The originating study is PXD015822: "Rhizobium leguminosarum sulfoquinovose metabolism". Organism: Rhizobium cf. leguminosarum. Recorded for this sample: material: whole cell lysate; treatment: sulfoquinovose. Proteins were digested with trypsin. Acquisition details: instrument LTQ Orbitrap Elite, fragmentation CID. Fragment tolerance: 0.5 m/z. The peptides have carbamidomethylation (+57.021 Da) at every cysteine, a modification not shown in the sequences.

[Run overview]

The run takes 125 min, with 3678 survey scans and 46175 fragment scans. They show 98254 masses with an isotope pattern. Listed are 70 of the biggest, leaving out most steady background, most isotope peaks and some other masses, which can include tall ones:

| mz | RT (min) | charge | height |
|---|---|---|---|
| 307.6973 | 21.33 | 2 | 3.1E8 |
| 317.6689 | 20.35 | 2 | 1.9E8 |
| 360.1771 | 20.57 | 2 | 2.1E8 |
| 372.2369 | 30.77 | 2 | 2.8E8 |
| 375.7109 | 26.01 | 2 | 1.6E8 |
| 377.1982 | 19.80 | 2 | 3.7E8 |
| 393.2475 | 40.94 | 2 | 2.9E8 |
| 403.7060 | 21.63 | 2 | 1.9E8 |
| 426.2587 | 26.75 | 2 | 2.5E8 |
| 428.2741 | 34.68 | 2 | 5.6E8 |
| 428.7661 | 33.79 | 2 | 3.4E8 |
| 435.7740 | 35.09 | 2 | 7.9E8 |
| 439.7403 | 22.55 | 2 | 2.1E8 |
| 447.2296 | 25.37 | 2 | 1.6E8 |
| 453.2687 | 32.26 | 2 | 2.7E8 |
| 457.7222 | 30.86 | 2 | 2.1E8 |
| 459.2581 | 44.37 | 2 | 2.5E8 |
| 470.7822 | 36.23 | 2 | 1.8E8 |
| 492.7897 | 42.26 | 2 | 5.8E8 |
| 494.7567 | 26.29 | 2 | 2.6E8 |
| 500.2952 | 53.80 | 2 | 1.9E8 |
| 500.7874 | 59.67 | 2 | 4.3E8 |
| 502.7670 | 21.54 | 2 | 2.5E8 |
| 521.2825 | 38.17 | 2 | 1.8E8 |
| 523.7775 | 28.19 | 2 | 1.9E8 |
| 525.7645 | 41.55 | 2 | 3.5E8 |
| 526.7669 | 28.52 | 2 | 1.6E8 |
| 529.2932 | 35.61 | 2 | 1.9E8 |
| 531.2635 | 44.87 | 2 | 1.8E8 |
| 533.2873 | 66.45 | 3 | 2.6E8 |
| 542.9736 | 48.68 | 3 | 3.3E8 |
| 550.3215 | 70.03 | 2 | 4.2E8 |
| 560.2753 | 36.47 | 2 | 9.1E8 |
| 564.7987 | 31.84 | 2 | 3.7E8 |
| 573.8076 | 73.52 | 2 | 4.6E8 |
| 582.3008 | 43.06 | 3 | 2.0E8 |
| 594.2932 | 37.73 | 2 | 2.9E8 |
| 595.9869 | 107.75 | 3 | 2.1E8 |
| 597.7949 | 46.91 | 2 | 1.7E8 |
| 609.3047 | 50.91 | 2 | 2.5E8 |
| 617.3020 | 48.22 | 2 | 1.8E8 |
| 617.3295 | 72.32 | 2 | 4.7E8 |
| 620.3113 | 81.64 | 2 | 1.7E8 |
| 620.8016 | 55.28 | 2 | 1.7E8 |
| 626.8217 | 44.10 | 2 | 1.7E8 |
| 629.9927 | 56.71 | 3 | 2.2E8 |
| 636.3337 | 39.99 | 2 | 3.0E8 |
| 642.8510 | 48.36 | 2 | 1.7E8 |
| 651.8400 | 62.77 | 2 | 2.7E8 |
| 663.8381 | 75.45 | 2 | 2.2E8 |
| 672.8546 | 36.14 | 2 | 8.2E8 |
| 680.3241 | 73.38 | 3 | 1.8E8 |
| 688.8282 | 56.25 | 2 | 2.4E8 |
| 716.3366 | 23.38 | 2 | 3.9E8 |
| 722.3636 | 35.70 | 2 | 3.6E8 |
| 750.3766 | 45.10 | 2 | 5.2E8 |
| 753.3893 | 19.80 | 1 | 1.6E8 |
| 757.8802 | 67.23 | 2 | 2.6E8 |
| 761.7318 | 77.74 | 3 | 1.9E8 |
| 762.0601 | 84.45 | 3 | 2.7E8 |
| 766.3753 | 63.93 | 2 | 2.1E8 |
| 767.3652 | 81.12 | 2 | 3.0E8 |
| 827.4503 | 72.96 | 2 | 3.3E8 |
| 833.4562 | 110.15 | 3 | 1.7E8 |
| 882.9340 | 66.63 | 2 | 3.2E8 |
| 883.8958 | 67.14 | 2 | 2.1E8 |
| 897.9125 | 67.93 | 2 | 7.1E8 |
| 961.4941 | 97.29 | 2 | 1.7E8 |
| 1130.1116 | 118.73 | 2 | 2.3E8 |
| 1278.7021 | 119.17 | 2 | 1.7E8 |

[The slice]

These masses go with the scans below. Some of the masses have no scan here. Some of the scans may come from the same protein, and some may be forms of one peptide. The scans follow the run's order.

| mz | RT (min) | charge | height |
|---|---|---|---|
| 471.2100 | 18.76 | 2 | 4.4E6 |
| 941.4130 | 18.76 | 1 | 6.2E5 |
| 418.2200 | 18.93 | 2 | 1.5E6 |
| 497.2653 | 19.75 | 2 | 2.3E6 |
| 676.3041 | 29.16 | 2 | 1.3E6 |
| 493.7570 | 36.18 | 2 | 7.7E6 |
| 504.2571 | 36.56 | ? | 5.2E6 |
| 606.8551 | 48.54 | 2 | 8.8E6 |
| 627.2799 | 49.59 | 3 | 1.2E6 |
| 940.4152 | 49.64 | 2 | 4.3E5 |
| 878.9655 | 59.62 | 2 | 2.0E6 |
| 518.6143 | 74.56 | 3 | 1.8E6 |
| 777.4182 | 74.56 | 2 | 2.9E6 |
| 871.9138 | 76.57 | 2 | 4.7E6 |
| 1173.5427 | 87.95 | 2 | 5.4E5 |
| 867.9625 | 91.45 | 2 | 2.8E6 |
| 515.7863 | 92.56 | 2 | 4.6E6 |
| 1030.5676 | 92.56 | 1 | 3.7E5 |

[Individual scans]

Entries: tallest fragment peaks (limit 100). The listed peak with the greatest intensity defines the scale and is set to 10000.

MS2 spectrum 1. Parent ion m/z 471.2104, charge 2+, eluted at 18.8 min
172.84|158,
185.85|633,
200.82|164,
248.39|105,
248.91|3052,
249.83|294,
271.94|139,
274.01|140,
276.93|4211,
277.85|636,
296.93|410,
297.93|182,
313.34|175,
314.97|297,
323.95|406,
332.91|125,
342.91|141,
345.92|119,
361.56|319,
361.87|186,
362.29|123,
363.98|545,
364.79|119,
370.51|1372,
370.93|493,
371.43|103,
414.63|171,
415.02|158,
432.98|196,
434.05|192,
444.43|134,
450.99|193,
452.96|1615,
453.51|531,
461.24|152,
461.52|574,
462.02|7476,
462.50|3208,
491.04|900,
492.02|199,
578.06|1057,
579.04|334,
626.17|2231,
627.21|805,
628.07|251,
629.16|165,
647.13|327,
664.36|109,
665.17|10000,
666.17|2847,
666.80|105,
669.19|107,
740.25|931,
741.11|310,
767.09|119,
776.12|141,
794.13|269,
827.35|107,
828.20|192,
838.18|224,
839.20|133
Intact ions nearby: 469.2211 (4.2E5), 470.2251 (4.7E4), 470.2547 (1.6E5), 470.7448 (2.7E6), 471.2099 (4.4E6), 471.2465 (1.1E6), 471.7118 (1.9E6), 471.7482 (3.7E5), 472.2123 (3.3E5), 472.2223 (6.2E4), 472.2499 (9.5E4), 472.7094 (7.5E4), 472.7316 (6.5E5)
Peak labels: 491.04 = y4; 578.06 = y5 +S; 665.17 = y6 +S; 794.13 = y7 +E; 276.93 = b2 +FE; 363.98 = b3 +S; 647.13 = y6-H2O; 323.95 = y6-H2O 2+; 248.91 = a2; 462.02 = parent-H2O 2+; 364.79 = b3 isotope; 492.02 = y4 isotope; 579.04 = y5 isotope; 666.17 = y6 isotope
Likeliest peptide: FESSGCVR
Reliability: 99%
Protein: Amidase (DLJ82_4684, A0A2Z4YLZ9, Rhizobium leguminosarum)

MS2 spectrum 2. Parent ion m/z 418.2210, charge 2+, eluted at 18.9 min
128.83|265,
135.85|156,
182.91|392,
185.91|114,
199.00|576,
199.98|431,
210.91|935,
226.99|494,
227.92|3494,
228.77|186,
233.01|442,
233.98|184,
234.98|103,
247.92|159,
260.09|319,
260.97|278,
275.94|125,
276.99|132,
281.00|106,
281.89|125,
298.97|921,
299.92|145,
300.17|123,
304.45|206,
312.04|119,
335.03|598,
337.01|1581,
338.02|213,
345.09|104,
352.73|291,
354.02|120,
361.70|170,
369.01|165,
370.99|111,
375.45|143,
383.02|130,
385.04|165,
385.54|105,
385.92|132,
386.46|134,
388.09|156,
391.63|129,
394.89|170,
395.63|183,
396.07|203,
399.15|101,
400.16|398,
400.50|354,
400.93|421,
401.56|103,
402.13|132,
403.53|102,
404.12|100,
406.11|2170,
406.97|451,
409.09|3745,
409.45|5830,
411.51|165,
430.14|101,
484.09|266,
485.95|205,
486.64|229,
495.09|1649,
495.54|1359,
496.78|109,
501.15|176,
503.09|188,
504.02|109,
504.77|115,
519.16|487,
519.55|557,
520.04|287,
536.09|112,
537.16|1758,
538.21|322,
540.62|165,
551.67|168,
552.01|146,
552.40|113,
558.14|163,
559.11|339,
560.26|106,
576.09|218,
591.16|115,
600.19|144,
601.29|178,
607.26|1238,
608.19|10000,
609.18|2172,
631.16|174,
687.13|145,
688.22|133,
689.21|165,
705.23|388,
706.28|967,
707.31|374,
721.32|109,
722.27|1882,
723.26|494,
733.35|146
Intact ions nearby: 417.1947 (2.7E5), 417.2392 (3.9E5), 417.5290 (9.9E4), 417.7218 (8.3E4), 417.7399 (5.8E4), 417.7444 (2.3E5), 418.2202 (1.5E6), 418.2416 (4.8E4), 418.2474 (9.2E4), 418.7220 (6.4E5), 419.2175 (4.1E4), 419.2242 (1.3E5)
Peak labels: 335.03 = y3 +STK; 406.11 = y4 +A; 537.16 = y5 +M; 608.19 = y6 +A; 722.27 = y7 +N; 227.92 = b2 +IN; 298.97 = b3 +A; 519.16 = y5-H2O; 705.23 = y7-NH3; 210.91 = b2-NH3; 484.09 = b5-NH3; 409.45 = parent-H2O 2+; 406.97 = y4 isotope; 538.21 = y5 isotope; 609.18 = y6 isotope; 723.26 = y7 isotope
Likeliest peptide: INAMASTK
Reliability: 99%
Protein: Amidase (DLJ82_4684, A0A2Z4YLZ9, Rhizobium leguminosarum)

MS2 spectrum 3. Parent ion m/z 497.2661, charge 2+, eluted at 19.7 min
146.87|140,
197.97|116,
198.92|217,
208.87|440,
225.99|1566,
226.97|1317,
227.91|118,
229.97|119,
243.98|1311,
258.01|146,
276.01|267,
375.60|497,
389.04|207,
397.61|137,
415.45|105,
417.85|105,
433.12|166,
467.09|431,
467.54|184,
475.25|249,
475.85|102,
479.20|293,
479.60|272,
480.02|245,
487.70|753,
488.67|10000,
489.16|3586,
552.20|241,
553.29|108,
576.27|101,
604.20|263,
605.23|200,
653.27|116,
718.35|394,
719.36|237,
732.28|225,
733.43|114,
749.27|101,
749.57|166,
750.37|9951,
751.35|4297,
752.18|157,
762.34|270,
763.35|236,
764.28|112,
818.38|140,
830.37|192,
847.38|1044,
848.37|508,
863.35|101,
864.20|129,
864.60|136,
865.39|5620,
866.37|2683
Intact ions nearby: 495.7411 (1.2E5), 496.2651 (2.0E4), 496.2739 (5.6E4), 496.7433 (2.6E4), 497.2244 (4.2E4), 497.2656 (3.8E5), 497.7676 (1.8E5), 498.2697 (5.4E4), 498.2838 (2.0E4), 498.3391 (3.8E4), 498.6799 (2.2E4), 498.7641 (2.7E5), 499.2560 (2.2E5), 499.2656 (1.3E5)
Peak labels: 276.01 = y2 +EK; 552.20 = y4 +YL; 750.37 = y6 +PT; 375.60 = y6 2+; 865.39 = y7 +D; 243.98 = b2 +KD; 718.35 = b6; 847.38 = b7 +E; 732.28 = y6-H2O; 225.99 = b2-H2O; 488.67 = parent-H2O 2+; 489.16 = parent-NH3 2+; 553.29 = y4 isotope; 719.36 = b6 isotope; 751.35 = y6 isotope; 866.37 = y7 isotope
Likeliest peptide: KDPTYLEK
Reliability: 99%
Protein: Amidase (DLJ82_4684, A0A2Z4YLZ9, Rhizobium leguminosarum)

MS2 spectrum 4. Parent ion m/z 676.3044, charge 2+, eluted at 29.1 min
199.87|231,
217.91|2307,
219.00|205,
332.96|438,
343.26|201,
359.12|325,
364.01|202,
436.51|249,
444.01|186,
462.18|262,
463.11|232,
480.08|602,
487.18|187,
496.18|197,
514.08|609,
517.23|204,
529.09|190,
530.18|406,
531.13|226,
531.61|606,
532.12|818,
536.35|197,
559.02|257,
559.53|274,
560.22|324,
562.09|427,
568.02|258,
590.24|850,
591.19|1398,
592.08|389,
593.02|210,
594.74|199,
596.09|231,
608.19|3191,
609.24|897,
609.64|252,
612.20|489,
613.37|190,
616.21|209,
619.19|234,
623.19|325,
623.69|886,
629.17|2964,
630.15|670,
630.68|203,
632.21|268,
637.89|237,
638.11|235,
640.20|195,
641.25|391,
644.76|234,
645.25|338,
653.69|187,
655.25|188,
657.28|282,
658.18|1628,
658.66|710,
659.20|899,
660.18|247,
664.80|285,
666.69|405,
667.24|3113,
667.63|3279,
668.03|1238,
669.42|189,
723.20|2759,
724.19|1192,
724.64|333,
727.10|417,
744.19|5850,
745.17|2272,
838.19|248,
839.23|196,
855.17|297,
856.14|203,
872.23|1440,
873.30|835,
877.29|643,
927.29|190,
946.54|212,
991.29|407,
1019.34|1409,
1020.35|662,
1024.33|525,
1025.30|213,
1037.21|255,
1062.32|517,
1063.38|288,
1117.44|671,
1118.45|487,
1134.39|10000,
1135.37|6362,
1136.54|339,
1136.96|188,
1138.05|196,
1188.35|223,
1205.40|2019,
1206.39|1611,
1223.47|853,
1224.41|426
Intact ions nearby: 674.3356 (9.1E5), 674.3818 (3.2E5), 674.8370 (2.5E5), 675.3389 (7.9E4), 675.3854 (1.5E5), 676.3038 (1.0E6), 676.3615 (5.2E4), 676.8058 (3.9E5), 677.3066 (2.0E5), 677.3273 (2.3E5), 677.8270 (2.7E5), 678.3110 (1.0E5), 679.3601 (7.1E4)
Peak labels: 217.91 = y2 +AK; 480.08 = y4 +FD; 608.19 = y5 +Q; 723.20 = y6 +D; 838.19 = y7 +D; 1024.33 = y8 +W; 514.08 = b4; 629.17 = b5 +D; 744.19 = b6 +D; 872.23 = b7 +Q; 1019.34 = b8 +F; 1134.39 = b9 +D; 1205.40 = b10 +A; 462.18 = y4-H2O; 590.24 = y5-H2O; 591.19 = y5-NH3; 496.18 = b4-H2O; 612.20 = b5-NH3; 727.10 = b6-NH3; 855.17 = b7-NH3; 1188.35 = b10-NH3; 991.29 = a8; 667.63 = parent-H2O 2+; 592.08 = y5-NH3 isotope; 609.24 = y5 isotope; 613.37 = b5-NH3 isotope; 630.15 = b5 isotope; 724.19 = y6 isotope; 745.17 = b6 isotope; 856.14 = b7-NH3 isotope; 873.30 = b7 isotope; 1020.35 = b8 isotope; 1025.30 = y8 isotope; 1135.37 = b9 isotope; 1206.39 = b10 isotope
Likeliest peptide: RGNWDDQFDAK
Reliability: 99%
Protein: Amidase (DLJ82_4684, A0A2Z4YLZ9, Rhizobium leguminosarum)

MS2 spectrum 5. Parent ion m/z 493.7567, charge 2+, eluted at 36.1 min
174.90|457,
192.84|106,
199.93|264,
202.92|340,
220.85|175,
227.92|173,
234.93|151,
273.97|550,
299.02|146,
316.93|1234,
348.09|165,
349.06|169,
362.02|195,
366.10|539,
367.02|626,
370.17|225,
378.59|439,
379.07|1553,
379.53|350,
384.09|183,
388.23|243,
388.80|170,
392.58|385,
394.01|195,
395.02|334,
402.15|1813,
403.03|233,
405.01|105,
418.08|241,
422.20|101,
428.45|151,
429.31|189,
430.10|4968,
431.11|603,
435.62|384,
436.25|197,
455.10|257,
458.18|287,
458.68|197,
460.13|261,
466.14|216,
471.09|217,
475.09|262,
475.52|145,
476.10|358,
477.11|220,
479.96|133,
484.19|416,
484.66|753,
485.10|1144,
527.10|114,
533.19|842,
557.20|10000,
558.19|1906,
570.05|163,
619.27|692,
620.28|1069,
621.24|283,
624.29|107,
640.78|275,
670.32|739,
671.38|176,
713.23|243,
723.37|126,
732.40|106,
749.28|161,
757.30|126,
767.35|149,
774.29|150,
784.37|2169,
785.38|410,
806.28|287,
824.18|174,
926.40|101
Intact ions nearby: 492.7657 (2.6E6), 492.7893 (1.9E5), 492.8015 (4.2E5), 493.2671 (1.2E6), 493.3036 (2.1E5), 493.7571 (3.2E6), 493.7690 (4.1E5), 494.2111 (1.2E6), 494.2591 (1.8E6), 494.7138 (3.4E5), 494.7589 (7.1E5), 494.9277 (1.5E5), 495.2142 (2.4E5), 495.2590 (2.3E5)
Peak labels: 273.97 = y2 +VR; 460.13 = y4 +AD; 557.20 = y5 +P; 670.32 = y6 +I; 784.37 = y7 +N; 392.58 = y7 2+; 458.18 = y8 2+ +M; 202.92 = b2 +AM; 316.93 = b3 +N; 430.10 = b4 +I; 713.23 = b7 +PAD; 402.15 = a4; 484.66 = parent-H2O 2+; 431.11 = b4 isotope; 558.19 = y5 isotope; 671.38 = y6 isotope; 785.38 = y7 isotope
Likeliest peptide: AMNIPADVR
Reliability: 99%
Protein: Amidase (DLJ82_4684, A0A2Z4YLZ9, Rhizobium leguminosarum)

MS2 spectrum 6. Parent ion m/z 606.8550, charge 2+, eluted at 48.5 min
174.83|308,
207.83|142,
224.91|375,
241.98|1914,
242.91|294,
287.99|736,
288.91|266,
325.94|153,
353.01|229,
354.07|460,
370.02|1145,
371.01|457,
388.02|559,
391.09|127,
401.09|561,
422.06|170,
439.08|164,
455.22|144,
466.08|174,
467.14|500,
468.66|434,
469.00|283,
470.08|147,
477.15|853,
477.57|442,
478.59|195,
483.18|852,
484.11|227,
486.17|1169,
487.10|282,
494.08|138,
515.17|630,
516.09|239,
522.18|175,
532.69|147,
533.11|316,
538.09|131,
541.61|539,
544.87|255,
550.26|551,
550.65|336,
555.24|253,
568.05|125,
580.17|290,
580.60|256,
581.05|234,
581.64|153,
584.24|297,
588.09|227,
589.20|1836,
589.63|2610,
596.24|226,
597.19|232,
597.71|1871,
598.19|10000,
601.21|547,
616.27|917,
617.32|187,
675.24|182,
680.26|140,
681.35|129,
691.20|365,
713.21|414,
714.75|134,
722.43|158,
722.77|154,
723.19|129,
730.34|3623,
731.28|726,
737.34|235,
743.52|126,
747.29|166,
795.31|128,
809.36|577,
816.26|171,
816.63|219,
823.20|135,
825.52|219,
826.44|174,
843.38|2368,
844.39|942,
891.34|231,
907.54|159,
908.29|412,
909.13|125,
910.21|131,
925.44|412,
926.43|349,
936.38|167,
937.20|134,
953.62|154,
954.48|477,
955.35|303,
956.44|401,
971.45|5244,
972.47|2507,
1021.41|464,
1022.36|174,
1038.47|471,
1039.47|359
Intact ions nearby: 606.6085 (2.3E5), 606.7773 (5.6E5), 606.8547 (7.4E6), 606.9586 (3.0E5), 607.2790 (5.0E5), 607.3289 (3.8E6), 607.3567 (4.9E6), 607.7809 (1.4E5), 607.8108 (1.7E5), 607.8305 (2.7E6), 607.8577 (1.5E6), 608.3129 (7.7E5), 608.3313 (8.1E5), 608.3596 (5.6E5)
Peak labels: 287.99 = y2 +IR; 401.09 = y3 +L; 515.17 = y4 +N; 616.27 = y5 +T; 730.34 = y6 +N; 843.38 = y7 +L; 971.45 = y8 +Q; 486.17 = y8 2+; 241.98 = b2 +LQ; 370.02 = b3 +Q; 483.18 = b4 +L; 597.19 = b5 +N; 925.44 = b8 +TNL; 1038.47 = b9 +I; 954.48 = y8-NH3; 477.15 = y8-H2O 2+; 224.91 = b2-NH3; 353.01 = b3-NH3; 580.17 = b5-NH3; 908.29 = b8-NH3; 1021.41 = b9-NH3; 598.19 = parent-H2O 2+; 484.11 = b4 isotope; 516.09 = y4 isotope; 617.32 = y5 isotope; 731.28 = y6 isotope; 844.39 = y7 isotope; 909.13 = b8-NH3 isotope; 955.35 = y8-NH3 isotope; 972.47 = y8 isotope; 1022.36 = b9-NH3 isotope; 1039.47 = b9 isotope
Likeliest peptide: LQQLNTNLIR
Reliability: 65%
Alternatives: LQQLNTNIIR 30%
Protein: Amidase (DLJ82_4684, A0A2Z4YLZ9, Rhizobium leguminosarum)

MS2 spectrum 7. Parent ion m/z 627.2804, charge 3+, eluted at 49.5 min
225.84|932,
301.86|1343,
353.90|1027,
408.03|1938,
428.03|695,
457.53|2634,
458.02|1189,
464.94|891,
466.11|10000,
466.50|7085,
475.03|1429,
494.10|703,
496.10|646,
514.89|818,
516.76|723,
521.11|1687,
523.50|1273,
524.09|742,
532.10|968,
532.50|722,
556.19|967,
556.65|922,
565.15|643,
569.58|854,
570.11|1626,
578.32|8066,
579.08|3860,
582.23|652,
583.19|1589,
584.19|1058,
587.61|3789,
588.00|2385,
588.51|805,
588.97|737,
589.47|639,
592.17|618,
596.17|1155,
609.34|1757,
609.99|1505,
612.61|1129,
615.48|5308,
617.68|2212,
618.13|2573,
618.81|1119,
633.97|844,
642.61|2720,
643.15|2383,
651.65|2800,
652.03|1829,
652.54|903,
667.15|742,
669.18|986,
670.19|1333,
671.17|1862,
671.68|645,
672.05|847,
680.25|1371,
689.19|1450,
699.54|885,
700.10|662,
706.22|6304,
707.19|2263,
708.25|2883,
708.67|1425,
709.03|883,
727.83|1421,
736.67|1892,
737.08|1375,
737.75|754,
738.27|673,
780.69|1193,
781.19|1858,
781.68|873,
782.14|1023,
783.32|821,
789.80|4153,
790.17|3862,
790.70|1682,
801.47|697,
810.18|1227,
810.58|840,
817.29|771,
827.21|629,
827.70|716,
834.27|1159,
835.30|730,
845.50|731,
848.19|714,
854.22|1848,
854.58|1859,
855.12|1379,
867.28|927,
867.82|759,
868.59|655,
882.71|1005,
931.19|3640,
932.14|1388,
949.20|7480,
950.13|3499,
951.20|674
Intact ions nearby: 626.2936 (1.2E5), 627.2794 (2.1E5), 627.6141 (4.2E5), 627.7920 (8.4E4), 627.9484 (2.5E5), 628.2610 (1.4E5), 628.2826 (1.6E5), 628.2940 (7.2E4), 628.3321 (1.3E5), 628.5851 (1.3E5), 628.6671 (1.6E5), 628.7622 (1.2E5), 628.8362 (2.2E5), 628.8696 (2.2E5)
Peak labels: 408.03 = y3 +FNK; 521.11 = y4 +L; 578.32 = y5 +G; 706.22 = y6 +Q; 834.27 = y7 +Q; 466.11 = y8 2+ +P; 516.76 = y9 2+ +T; 708.25 = y12 2+ +MHD; 789.80 = y13 2+ +Y; 854.58 = y14 2+ +E; 882.71 = y15 2+ +G; 301.86 = b3 +N[Deamidated]GE; 464.94 = b4 +Y; 596.17 = b5 +M; 848.19 = b7 +HD; 949.20 = b8 +T; 475.03 = b8 2+; 523.50 = b9 2+ +P; 587.61 = b10 2+ +Q; 651.65 = b11 2+ +Q; 680.25 = b12 2+ +G; 736.67 = b13 2+ +L; 810.18 = b14 2+ +F; 867.28 = b15 2+ +N; 817.29 = y7-NH3; 642.61 = y11 2+ or b11-H2O 2+; 931.19 = y8 or b8-H2O; 707.19 = y6 isotope; 835.30 = y7 isotope; 950.13 = b8 isotope
Likeliest peptide: N[Deamidated]GEYMHDTPQQGLFNK
Reliability: 95%
Protein: Amidase (DLJ82_4684, A0A2Z4YLZ9, Rhizobium leguminosarum)

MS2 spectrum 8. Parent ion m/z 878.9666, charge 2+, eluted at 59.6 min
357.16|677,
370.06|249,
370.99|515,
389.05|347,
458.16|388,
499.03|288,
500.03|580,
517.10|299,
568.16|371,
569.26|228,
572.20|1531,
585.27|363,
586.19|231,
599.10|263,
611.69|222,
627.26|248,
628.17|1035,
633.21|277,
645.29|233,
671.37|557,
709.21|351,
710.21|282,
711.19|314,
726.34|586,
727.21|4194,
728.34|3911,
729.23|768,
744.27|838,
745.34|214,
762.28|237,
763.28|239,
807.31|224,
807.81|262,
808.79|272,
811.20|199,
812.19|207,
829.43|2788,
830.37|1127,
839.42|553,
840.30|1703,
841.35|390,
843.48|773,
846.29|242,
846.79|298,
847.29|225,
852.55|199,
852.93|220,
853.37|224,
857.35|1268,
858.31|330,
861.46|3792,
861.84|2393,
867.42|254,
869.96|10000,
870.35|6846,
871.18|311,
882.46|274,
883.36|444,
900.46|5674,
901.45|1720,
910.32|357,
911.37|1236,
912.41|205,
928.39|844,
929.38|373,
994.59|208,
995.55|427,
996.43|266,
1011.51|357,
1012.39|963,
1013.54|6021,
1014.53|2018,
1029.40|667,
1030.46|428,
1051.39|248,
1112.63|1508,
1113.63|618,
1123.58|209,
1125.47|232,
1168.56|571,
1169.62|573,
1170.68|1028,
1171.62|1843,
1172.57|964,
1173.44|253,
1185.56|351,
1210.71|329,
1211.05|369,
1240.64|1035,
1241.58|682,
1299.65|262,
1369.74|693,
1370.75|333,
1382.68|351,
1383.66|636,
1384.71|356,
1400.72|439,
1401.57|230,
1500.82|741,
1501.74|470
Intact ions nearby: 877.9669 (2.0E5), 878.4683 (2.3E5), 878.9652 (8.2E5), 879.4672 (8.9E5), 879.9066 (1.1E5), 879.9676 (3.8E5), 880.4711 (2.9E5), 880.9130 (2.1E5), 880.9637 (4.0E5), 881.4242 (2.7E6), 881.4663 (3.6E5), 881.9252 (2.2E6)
Peak labels: 357.16 = y3 +PIK; 458.16 = y4 +T; 572.20 = y5 +N; 671.37 = y6 +V; 829.43 = y8 +TG; 900.46 = y9 +A; 1013.54 = y10 +I; 1112.63 = y11 +V; 1240.64 = y12 +Q; 1369.74 = y13 +E; 1500.82 = y14 +M; 517.10 = b4; 645.29 = b5 +Q; 744.27 = b6 +V; 857.35 = b7 +I; 928.39 = b8 +A; 1029.40 = b9 +T; 1185.56 = b11 +GV; 1299.65 = b12 +N; 1400.72 = b13 +T; 882.46 = y9-H2O; 995.55 = y10-H2O; 370.06 = b3-H2O; 370.99 = b3-NH3; 500.03 = b4-NH3; 627.26 = b5-H2O; 628.17 = b5-NH3; 726.34 = b6-H2O; 727.21 = b6-NH3; 839.42 = b7-H2O; 840.30 = b7-NH3; 910.32 = b8-H2O; 911.37 = b8-NH3; 1011.51 = b9-H2O; 1012.39 = b9-NH3; 1168.56 = b11-NH3; 1382.68 = b13-H2O; 1383.66 = b13-NH3; 869.96 = parent-H2O 2+; 745.34 = b6 isotope; 830.37 = y8 isotope; 841.35 = b7-NH3 isotope; 858.31 = b7 isotope; 901.45 = y9 isotope; 912.41 = b8-NH3 isotope; 929.38 = b8 isotope; 1014.53 = y10 isotope; 1030.46 = b9 isotope; 1113.63 = y11 isotope; 1241.58 = y12 isotope; 1370.75 = y13 isotope; 1384.71 = b13-NH3 isotope; 1401.57 = b13 isotope; 1501.74 = y14 isotope
Likeliest peptide: QQMEQVIATGVNTPIK
Reliability: 99%
Protein: Amidase (DLJ82_4684, A0A2Z4YLZ9, Rhizobium leguminosarum)

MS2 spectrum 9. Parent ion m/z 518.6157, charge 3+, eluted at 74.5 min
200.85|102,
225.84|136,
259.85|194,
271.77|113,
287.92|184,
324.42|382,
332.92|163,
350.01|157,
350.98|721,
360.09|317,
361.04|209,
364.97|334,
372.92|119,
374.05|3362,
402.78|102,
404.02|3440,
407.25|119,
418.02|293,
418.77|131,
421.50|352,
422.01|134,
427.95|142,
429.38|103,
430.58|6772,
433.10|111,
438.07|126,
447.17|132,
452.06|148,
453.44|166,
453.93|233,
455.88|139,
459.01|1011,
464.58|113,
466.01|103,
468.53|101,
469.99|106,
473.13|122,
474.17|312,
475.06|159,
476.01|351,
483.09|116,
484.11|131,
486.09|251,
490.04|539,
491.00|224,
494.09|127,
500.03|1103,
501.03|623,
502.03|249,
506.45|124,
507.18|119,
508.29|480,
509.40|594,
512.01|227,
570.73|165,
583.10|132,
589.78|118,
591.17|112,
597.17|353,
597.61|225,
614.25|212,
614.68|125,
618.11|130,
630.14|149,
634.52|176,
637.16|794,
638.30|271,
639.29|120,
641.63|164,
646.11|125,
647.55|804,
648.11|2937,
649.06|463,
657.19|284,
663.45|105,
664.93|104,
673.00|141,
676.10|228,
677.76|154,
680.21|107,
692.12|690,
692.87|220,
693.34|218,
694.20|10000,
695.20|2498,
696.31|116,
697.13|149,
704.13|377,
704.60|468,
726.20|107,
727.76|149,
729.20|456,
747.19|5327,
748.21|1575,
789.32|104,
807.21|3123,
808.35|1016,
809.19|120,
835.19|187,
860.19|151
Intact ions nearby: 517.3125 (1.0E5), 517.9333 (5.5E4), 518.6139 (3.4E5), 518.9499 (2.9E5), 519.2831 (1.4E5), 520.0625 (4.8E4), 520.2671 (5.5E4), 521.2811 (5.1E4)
Peak labels: 508.29 = y4; 637.16 = y5 +E; 694.20 = y6 +G; 807.21 = y7 +L; 404.02 = y7 2+; 476.01 = b5; 648.11 = b7 +DG; 747.19 = b8 +V; 374.05 = b8 2+; 430.58 = b9 2+ +L; 459.01 = b10 2+ +G; 597.17 = b12 2+ +EF; 647.55 = b13 2+ +T; 729.20 = b8-H2O; 638.30 = y5 isotope; 649.06 = b7 isotope; 695.20 = y6 isotope; 748.21 = b8 isotope; 808.35 = y7 isotope
Likeliest peptide: HGLPADGVLGEFTLK
Reliability: 50%
Alternatives: HGLPADGVIGEFTLK 50%
Protein: a variant or close relative of Amidase (DLJ82_4684, A0A2Z4YLZ9, Rhizobium leguminosarum)

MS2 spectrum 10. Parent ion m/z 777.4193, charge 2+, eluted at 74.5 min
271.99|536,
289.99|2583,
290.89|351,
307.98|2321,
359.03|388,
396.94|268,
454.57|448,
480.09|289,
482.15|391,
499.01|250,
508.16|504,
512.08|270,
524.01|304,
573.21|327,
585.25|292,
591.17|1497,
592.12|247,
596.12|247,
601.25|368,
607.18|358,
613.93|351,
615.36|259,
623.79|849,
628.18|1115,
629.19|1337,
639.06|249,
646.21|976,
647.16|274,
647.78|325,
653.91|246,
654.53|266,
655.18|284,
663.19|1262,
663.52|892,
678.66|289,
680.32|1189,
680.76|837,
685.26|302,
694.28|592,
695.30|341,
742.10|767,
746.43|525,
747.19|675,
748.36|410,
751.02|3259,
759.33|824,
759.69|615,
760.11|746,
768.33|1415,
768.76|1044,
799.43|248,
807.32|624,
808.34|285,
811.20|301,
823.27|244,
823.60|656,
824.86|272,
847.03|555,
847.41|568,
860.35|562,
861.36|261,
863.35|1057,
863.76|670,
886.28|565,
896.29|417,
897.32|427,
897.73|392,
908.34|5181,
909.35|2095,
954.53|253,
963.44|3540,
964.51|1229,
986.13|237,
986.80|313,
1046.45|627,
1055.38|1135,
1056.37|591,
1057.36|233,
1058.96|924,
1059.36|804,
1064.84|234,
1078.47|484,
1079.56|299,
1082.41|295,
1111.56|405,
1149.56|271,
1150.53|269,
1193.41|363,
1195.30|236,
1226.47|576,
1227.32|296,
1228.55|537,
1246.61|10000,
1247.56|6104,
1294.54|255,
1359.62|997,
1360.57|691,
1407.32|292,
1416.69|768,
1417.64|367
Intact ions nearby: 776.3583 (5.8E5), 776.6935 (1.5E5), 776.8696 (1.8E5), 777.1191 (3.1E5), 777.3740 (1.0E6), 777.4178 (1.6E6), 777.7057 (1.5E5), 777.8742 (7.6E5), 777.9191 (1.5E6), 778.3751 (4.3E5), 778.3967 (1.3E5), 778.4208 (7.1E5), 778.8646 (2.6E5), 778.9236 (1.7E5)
Peak labels: 508.16 = y4; 694.28 = y6 +GE; 807.32 = y7 +L; 963.44 = y9 +GV; 1078.47 = y10 +D; 1149.56 = y11 +A; 1246.61 = y12 +P; 623.79 = y12 2+; 1359.62 = y13 +L; 680.32 = y13 2+; 1416.69 = y14 +G; 307.98 = b3 +HGL; 591.17 = b6 +PAD; 747.19 = b8 +GV; 860.35 = b9 +L; 1046.45 = b11 +GE; 1193.41 = b12 +F; 1294.54 = b13 +T; 1228.55 = y12-H2O; 289.99 = b3-H2O; 573.21 = b6-H2O; 768.33 = parent-H2O 2+; 592.12 = b6 isotope; 695.30 = y6 isotope; 748.36 = b8 isotope; 808.34 = y7 isotope; 861.36 = b9 isotope; 964.51 = y9 isotope; 1079.56 = y10 isotope; 1247.56 = y12 isotope; 1360.57 = y13 isotope; 1417.64 = y14 isotope
Likeliest peptide: HGLPADGVLGEFTLK
Reliability: 50%
Alternatives: HGLPADGVIGEFTLK 50%
Protein: a variant or close relative of Amidase (DLJ82_4684, A0A2Z4YLZ9, Rhizobium leguminosarum)

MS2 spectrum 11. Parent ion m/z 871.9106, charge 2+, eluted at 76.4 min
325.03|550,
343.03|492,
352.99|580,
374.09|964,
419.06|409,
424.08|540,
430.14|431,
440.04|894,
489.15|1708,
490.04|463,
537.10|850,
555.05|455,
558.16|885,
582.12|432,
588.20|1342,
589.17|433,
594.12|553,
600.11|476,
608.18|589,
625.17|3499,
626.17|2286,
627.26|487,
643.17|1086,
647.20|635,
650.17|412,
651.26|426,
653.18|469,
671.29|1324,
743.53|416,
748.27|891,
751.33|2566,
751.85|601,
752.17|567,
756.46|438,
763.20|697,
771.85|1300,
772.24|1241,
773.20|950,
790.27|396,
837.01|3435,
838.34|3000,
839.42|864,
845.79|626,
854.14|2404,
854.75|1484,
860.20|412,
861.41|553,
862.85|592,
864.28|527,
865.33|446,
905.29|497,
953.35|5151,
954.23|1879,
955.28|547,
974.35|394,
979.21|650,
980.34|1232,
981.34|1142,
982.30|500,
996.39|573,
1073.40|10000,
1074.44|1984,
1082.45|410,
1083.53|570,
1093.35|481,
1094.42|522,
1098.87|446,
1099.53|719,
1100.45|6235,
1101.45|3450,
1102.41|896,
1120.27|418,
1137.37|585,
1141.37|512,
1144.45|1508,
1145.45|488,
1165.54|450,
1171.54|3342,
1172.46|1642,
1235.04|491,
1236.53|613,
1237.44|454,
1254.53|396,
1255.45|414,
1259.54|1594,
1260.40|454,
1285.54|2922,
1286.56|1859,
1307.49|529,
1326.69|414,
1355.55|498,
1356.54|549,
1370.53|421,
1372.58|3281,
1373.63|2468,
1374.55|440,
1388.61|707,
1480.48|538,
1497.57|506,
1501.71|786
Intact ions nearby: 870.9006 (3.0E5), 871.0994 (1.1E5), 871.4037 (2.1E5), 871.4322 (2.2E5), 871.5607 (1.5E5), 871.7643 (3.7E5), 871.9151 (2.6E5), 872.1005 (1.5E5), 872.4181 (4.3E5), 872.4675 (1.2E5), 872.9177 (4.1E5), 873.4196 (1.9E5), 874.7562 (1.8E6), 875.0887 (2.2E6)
Peak labels: 374.09 = y4; 489.15 = y5 +D; 588.20 = y6 +V; 751.33 = y7 +Y; 838.34 = y8 +S; 953.35 = y9 +D; 1100.45 = y10 +F; 1171.54 = y11 +A; 1285.54 = y12 +N; 1372.58 = y13 +S; 771.85 = y15 2+ +GL; 643.17 = b7; 790.27 = b8 +F; 905.29 = b9 +D; 1254.53 = b12 +SYV; 1497.57 = b15 +DGA; 1082.45 = y10-H2O; 1083.53 = y10-NH3; 1355.55 = y13-NH3; 440.04 = b5-H2O; 625.17 = b7-H2O; 974.35 = b10-H2O; 1137.37 = b11-H2O; 1236.53 = b12-H2O; 1480.48 = b15-NH3; 430.14 = a5; 862.85 = parent-H2O 2+; 490.04 = y5 isotope; 589.17 = y6 isotope; 839.42 = y8 isotope; 954.23 = y9 isotope; 1101.45 = y10 isotope; 1172.46 = y11 isotope; 1286.56 = y12 isotope; 1373.63 = y13 isotope
Likeliest peptide: EAGLSNAFDSYVDGAVK
Reliability: 99%
Protein: a variant or close relative of Amidase (DLJ82_4684, A0A2Z4YLZ9, Rhizobium leguminosarum)

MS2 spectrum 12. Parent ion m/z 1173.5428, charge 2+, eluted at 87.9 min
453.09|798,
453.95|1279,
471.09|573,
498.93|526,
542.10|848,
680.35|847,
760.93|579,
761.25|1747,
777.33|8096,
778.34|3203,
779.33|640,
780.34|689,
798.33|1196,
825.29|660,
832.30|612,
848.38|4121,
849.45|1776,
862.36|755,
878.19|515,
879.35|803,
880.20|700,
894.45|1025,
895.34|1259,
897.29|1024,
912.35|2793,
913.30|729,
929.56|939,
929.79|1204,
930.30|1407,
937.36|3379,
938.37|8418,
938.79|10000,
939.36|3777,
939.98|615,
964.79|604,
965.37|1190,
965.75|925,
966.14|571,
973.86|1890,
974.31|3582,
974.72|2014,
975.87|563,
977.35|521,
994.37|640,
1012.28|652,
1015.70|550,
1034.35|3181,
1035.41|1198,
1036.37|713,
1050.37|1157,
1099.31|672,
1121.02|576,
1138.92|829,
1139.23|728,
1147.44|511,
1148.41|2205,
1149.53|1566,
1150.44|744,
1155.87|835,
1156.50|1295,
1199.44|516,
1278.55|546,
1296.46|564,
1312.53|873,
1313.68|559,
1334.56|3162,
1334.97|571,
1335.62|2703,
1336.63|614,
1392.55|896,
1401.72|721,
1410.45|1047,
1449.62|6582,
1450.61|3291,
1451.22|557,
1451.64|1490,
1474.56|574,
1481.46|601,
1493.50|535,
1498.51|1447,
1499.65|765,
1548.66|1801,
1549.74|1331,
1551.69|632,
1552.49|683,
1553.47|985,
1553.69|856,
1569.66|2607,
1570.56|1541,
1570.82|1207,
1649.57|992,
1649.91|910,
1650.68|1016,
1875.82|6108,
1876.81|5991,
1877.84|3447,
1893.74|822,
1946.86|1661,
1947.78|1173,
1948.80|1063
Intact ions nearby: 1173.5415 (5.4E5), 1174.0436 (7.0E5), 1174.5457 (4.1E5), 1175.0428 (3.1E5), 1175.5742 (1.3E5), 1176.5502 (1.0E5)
Peak labels: 680.35 = y5; 777.33 = y6 +P; 848.38 = y7 +A; 977.35 = y8 +E; 1034.35 = y9 +G; 1148.41 = y10 +N; 1334.56 = y11 +W; 1449.62 = y12 +D; 1548.66 = y13 +V; 825.29 = y14 2+ +T; 1875.82 = y16 +PE; 938.79 = y16 2+; 1946.86 = y17 +A; 974.31 = y17 2+; 471.09 = b5; 798.33 = b8 +PET; 897.29 = b9 +V; 1012.28 = b10 +D; 1312.53 = b12 +WN; 1498.51 = b14 +GE; 1569.66 = b15 +A; 1893.74 = b18 +PNL; 929.56 = y16-H2O 2+; 780.34 = b8-H2O; 879.35 = b9-H2O; 994.37 = b10-H2O; 1551.69 = b15-H2O; 1649.57 = y14 or b16-NH3; 778.34 = y6 isotope; 849.45 = y7 isotope; 1035.41 = y9 isotope; 1149.53 = y10 isotope; 1313.68 = b12 isotope; 1450.61 = y12 isotope; 1499.65 = b14 isotope; 1549.74 = y13 isotope; 1570.56 = b15 isotope; 1876.81 = y16 isotope; 1947.78 = y17 isotope
Likeliest peptide: GNEVAPETVDWNGEAPNLMFR
Reliability: 99%
Protein: Amidase (DLJ82_4684, A0A2Z4YLZ9, Rhizobium leguminosarum)

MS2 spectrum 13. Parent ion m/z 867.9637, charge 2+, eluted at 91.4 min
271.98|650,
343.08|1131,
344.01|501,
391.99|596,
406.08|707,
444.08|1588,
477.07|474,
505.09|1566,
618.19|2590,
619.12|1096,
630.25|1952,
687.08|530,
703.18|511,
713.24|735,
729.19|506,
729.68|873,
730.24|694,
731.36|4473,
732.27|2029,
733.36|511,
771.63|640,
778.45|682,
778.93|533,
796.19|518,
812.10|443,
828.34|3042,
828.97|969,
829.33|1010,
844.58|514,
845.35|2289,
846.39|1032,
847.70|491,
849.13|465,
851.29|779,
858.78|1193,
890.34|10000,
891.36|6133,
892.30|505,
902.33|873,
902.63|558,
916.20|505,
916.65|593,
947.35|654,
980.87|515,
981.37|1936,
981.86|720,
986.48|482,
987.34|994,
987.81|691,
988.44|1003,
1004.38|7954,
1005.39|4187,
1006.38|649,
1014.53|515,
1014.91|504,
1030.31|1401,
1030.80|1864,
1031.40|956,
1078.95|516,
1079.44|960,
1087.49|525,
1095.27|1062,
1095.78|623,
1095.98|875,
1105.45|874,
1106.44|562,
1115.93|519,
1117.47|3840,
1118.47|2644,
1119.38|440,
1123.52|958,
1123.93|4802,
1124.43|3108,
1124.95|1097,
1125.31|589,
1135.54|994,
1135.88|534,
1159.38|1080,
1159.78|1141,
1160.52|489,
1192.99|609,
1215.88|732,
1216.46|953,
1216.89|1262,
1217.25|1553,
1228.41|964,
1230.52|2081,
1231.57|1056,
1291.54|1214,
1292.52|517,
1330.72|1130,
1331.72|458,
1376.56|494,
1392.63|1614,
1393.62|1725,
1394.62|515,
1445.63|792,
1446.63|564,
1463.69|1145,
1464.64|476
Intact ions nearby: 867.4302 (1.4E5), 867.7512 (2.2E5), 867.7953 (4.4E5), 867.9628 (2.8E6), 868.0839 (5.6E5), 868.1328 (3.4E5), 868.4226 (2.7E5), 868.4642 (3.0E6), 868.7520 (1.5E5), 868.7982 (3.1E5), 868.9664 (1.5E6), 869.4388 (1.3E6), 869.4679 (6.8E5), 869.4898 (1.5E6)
Peak labels: 271.98 = y2 +PR; 343.08 = y3 +A; 444.08 = y4 +T; 630.25 = y5 +W; 890.34 = y7 +PY; 1004.38 = y8 +N; 1117.47 = y9 +L; 1230.52 = y10 +I; 729.68 = y12 2+ +EV; 406.08 = b3 +IYE; 505.09 = b4 +V; 618.19 = b5 +I; 731.36 = b6 +L; 845.35 = b7 +N; 1105.45 = b9 +PY; 1291.54 = b10 +W; 1392.63 = b11 +T; 1463.69 = b12 +A; 987.34 = y8-NH3; 713.24 = b6-H2O; 828.34 = b7-NH3; 1087.49 = b9-H2O; 1445.63 = b12-H2O; 477.07 = a4; 858.78 = parent-H2O 2+; 619.12 = b5 isotope; 732.27 = b6 isotope; 846.39 = b7 isotope; 891.36 = y7 isotope; 1005.39 = y8 isotope; 1106.44 = b9 isotope; 1118.47 = y9 isotope; 1231.57 = y10 isotope; 1292.52 = b10 isotope; 1393.62 = b11 isotope; 1464.64 = b12 isotope
Likeliest peptide: IYEVILNPYWTAPR
Reliability: 99%
Protein: Amidase (DLJ82_4684, A0A2Z4YLZ9, Rhizobium leguminosarum)

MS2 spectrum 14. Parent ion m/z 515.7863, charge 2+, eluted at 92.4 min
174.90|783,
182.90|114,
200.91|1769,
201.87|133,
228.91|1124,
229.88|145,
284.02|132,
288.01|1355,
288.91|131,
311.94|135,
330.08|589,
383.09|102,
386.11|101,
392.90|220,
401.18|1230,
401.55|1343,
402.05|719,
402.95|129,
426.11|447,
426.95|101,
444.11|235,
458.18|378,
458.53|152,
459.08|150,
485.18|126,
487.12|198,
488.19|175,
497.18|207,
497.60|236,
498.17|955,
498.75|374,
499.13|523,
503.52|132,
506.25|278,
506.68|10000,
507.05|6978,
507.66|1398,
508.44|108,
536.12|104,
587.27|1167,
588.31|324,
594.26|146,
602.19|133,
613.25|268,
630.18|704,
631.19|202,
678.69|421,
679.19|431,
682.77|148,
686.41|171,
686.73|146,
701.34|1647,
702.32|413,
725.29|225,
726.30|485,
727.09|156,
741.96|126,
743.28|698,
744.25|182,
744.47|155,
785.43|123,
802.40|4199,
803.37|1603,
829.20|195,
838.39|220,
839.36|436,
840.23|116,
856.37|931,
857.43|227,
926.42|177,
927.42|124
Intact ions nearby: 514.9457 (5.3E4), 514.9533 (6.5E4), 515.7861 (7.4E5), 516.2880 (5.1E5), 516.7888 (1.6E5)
Peak labels: 174.90 = y1 +R; 288.01 = y2 +L; 401.18 = y3 +L; 587.27 = y4 +W; 701.34 = y5 +N; 802.40 = y6 +T; 401.55 = y6 2+; 458.18 = y7 2+ +L; 228.91 = b2 +DL; 330.08 = b3 +T; 444.11 = b4 +N; 630.18 = b5 +W; 743.28 = b6 +L; 856.37 = b7 +L; 426.11 = b4-H2O; 613.25 = b5-NH3; 725.29 = b6-H2O; 726.30 = b6-NH3; 838.39 = b7-H2O; 839.36 = b7-NH3; 200.91 = a2; 506.68 = parent-H2O 2+; 426.95 = b4-H2O isotope; 588.31 = y4 isotope; 631.19 = b5 isotope; 702.32 = y5 isotope; 744.25 = b6 isotope; 803.37 = y6 isotope; 840.23 = b7-NH3 isotope; 857.43 = b7 isotope
Likeliest peptide: DLTNWLLR
Reliability: 99%
Protein: Amidase (DLJ82_4684, A0A2Z4YLZ9, Rhizobium leguminosarum)

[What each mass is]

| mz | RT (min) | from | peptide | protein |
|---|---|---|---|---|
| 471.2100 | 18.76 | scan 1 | FESSGCVR | Amidase (A0A2Z4YLZ9) |
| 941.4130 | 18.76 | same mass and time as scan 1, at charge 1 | FESSGCVR | Amidase (A0A2Z4YLZ9) |
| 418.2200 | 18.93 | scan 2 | INAMASTK | Amidase (A0A2Z4YLZ9) |
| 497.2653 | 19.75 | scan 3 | KDPTYLEK | Amidase (A0A2Z4YLZ9) |
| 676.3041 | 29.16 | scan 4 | RGNWDDQFDAK | Amidase (A0A2Z4YLZ9) |
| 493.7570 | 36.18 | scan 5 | AMNIPADVR | Amidase (A0A2Z4YLZ9) |
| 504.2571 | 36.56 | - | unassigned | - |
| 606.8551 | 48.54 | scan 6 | LQQLNTNLIR (I or L uncertain) | Amidase (A0A2Z4YLZ9) |
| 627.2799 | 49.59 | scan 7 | N[Deamidated]GEYMHDTPQQGLFNK | Amidase (A0A2Z4YLZ9) |
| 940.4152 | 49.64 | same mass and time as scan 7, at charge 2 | N[Deamidated]GEYMHDTPQQGLFNK | Amidase (A0A2Z4YLZ9) |
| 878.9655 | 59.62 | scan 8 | QQMEQVIATGVNTPIK | Amidase (A0A2Z4YLZ9) |
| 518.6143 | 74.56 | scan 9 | HGLPADGVLGEFTLK (I or L uncertain) | a variant or close relative of Amidase (A0A2Z4YLZ9) |
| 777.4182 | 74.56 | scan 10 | HGLPADGVLGEFTLK (I or L uncertain) | a variant or close relative of Amidase (A0A2Z4YLZ9) |
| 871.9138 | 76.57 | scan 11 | EAGLSNAFDSYVDGAVK | a variant or close relative of Amidase (A0A2Z4YLZ9) |
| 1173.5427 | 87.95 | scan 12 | GNEVAPETVDWNGEAPNLMFR | Amidase (A0A2Z4YLZ9) |
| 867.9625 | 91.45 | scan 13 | IYEVILNPYWTAPR | Amidase (A0A2Z4YLZ9) |
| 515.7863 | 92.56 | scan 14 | DLTNWLLR | Amidase (A0A2Z4YLZ9) |
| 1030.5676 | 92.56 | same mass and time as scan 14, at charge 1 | DLTNWLLR | Amidase (A0A2Z4YLZ9) |

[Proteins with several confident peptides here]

- Scans 1, 2, 3, 4, 5, 6, 7, 8, 9, 10, 11, 12, 13 and 14: 13 peptides of Amidase (DLJ82_4684, A0A2Z4YLZ9, Rhizobium leguminosarum) or of its close relatives.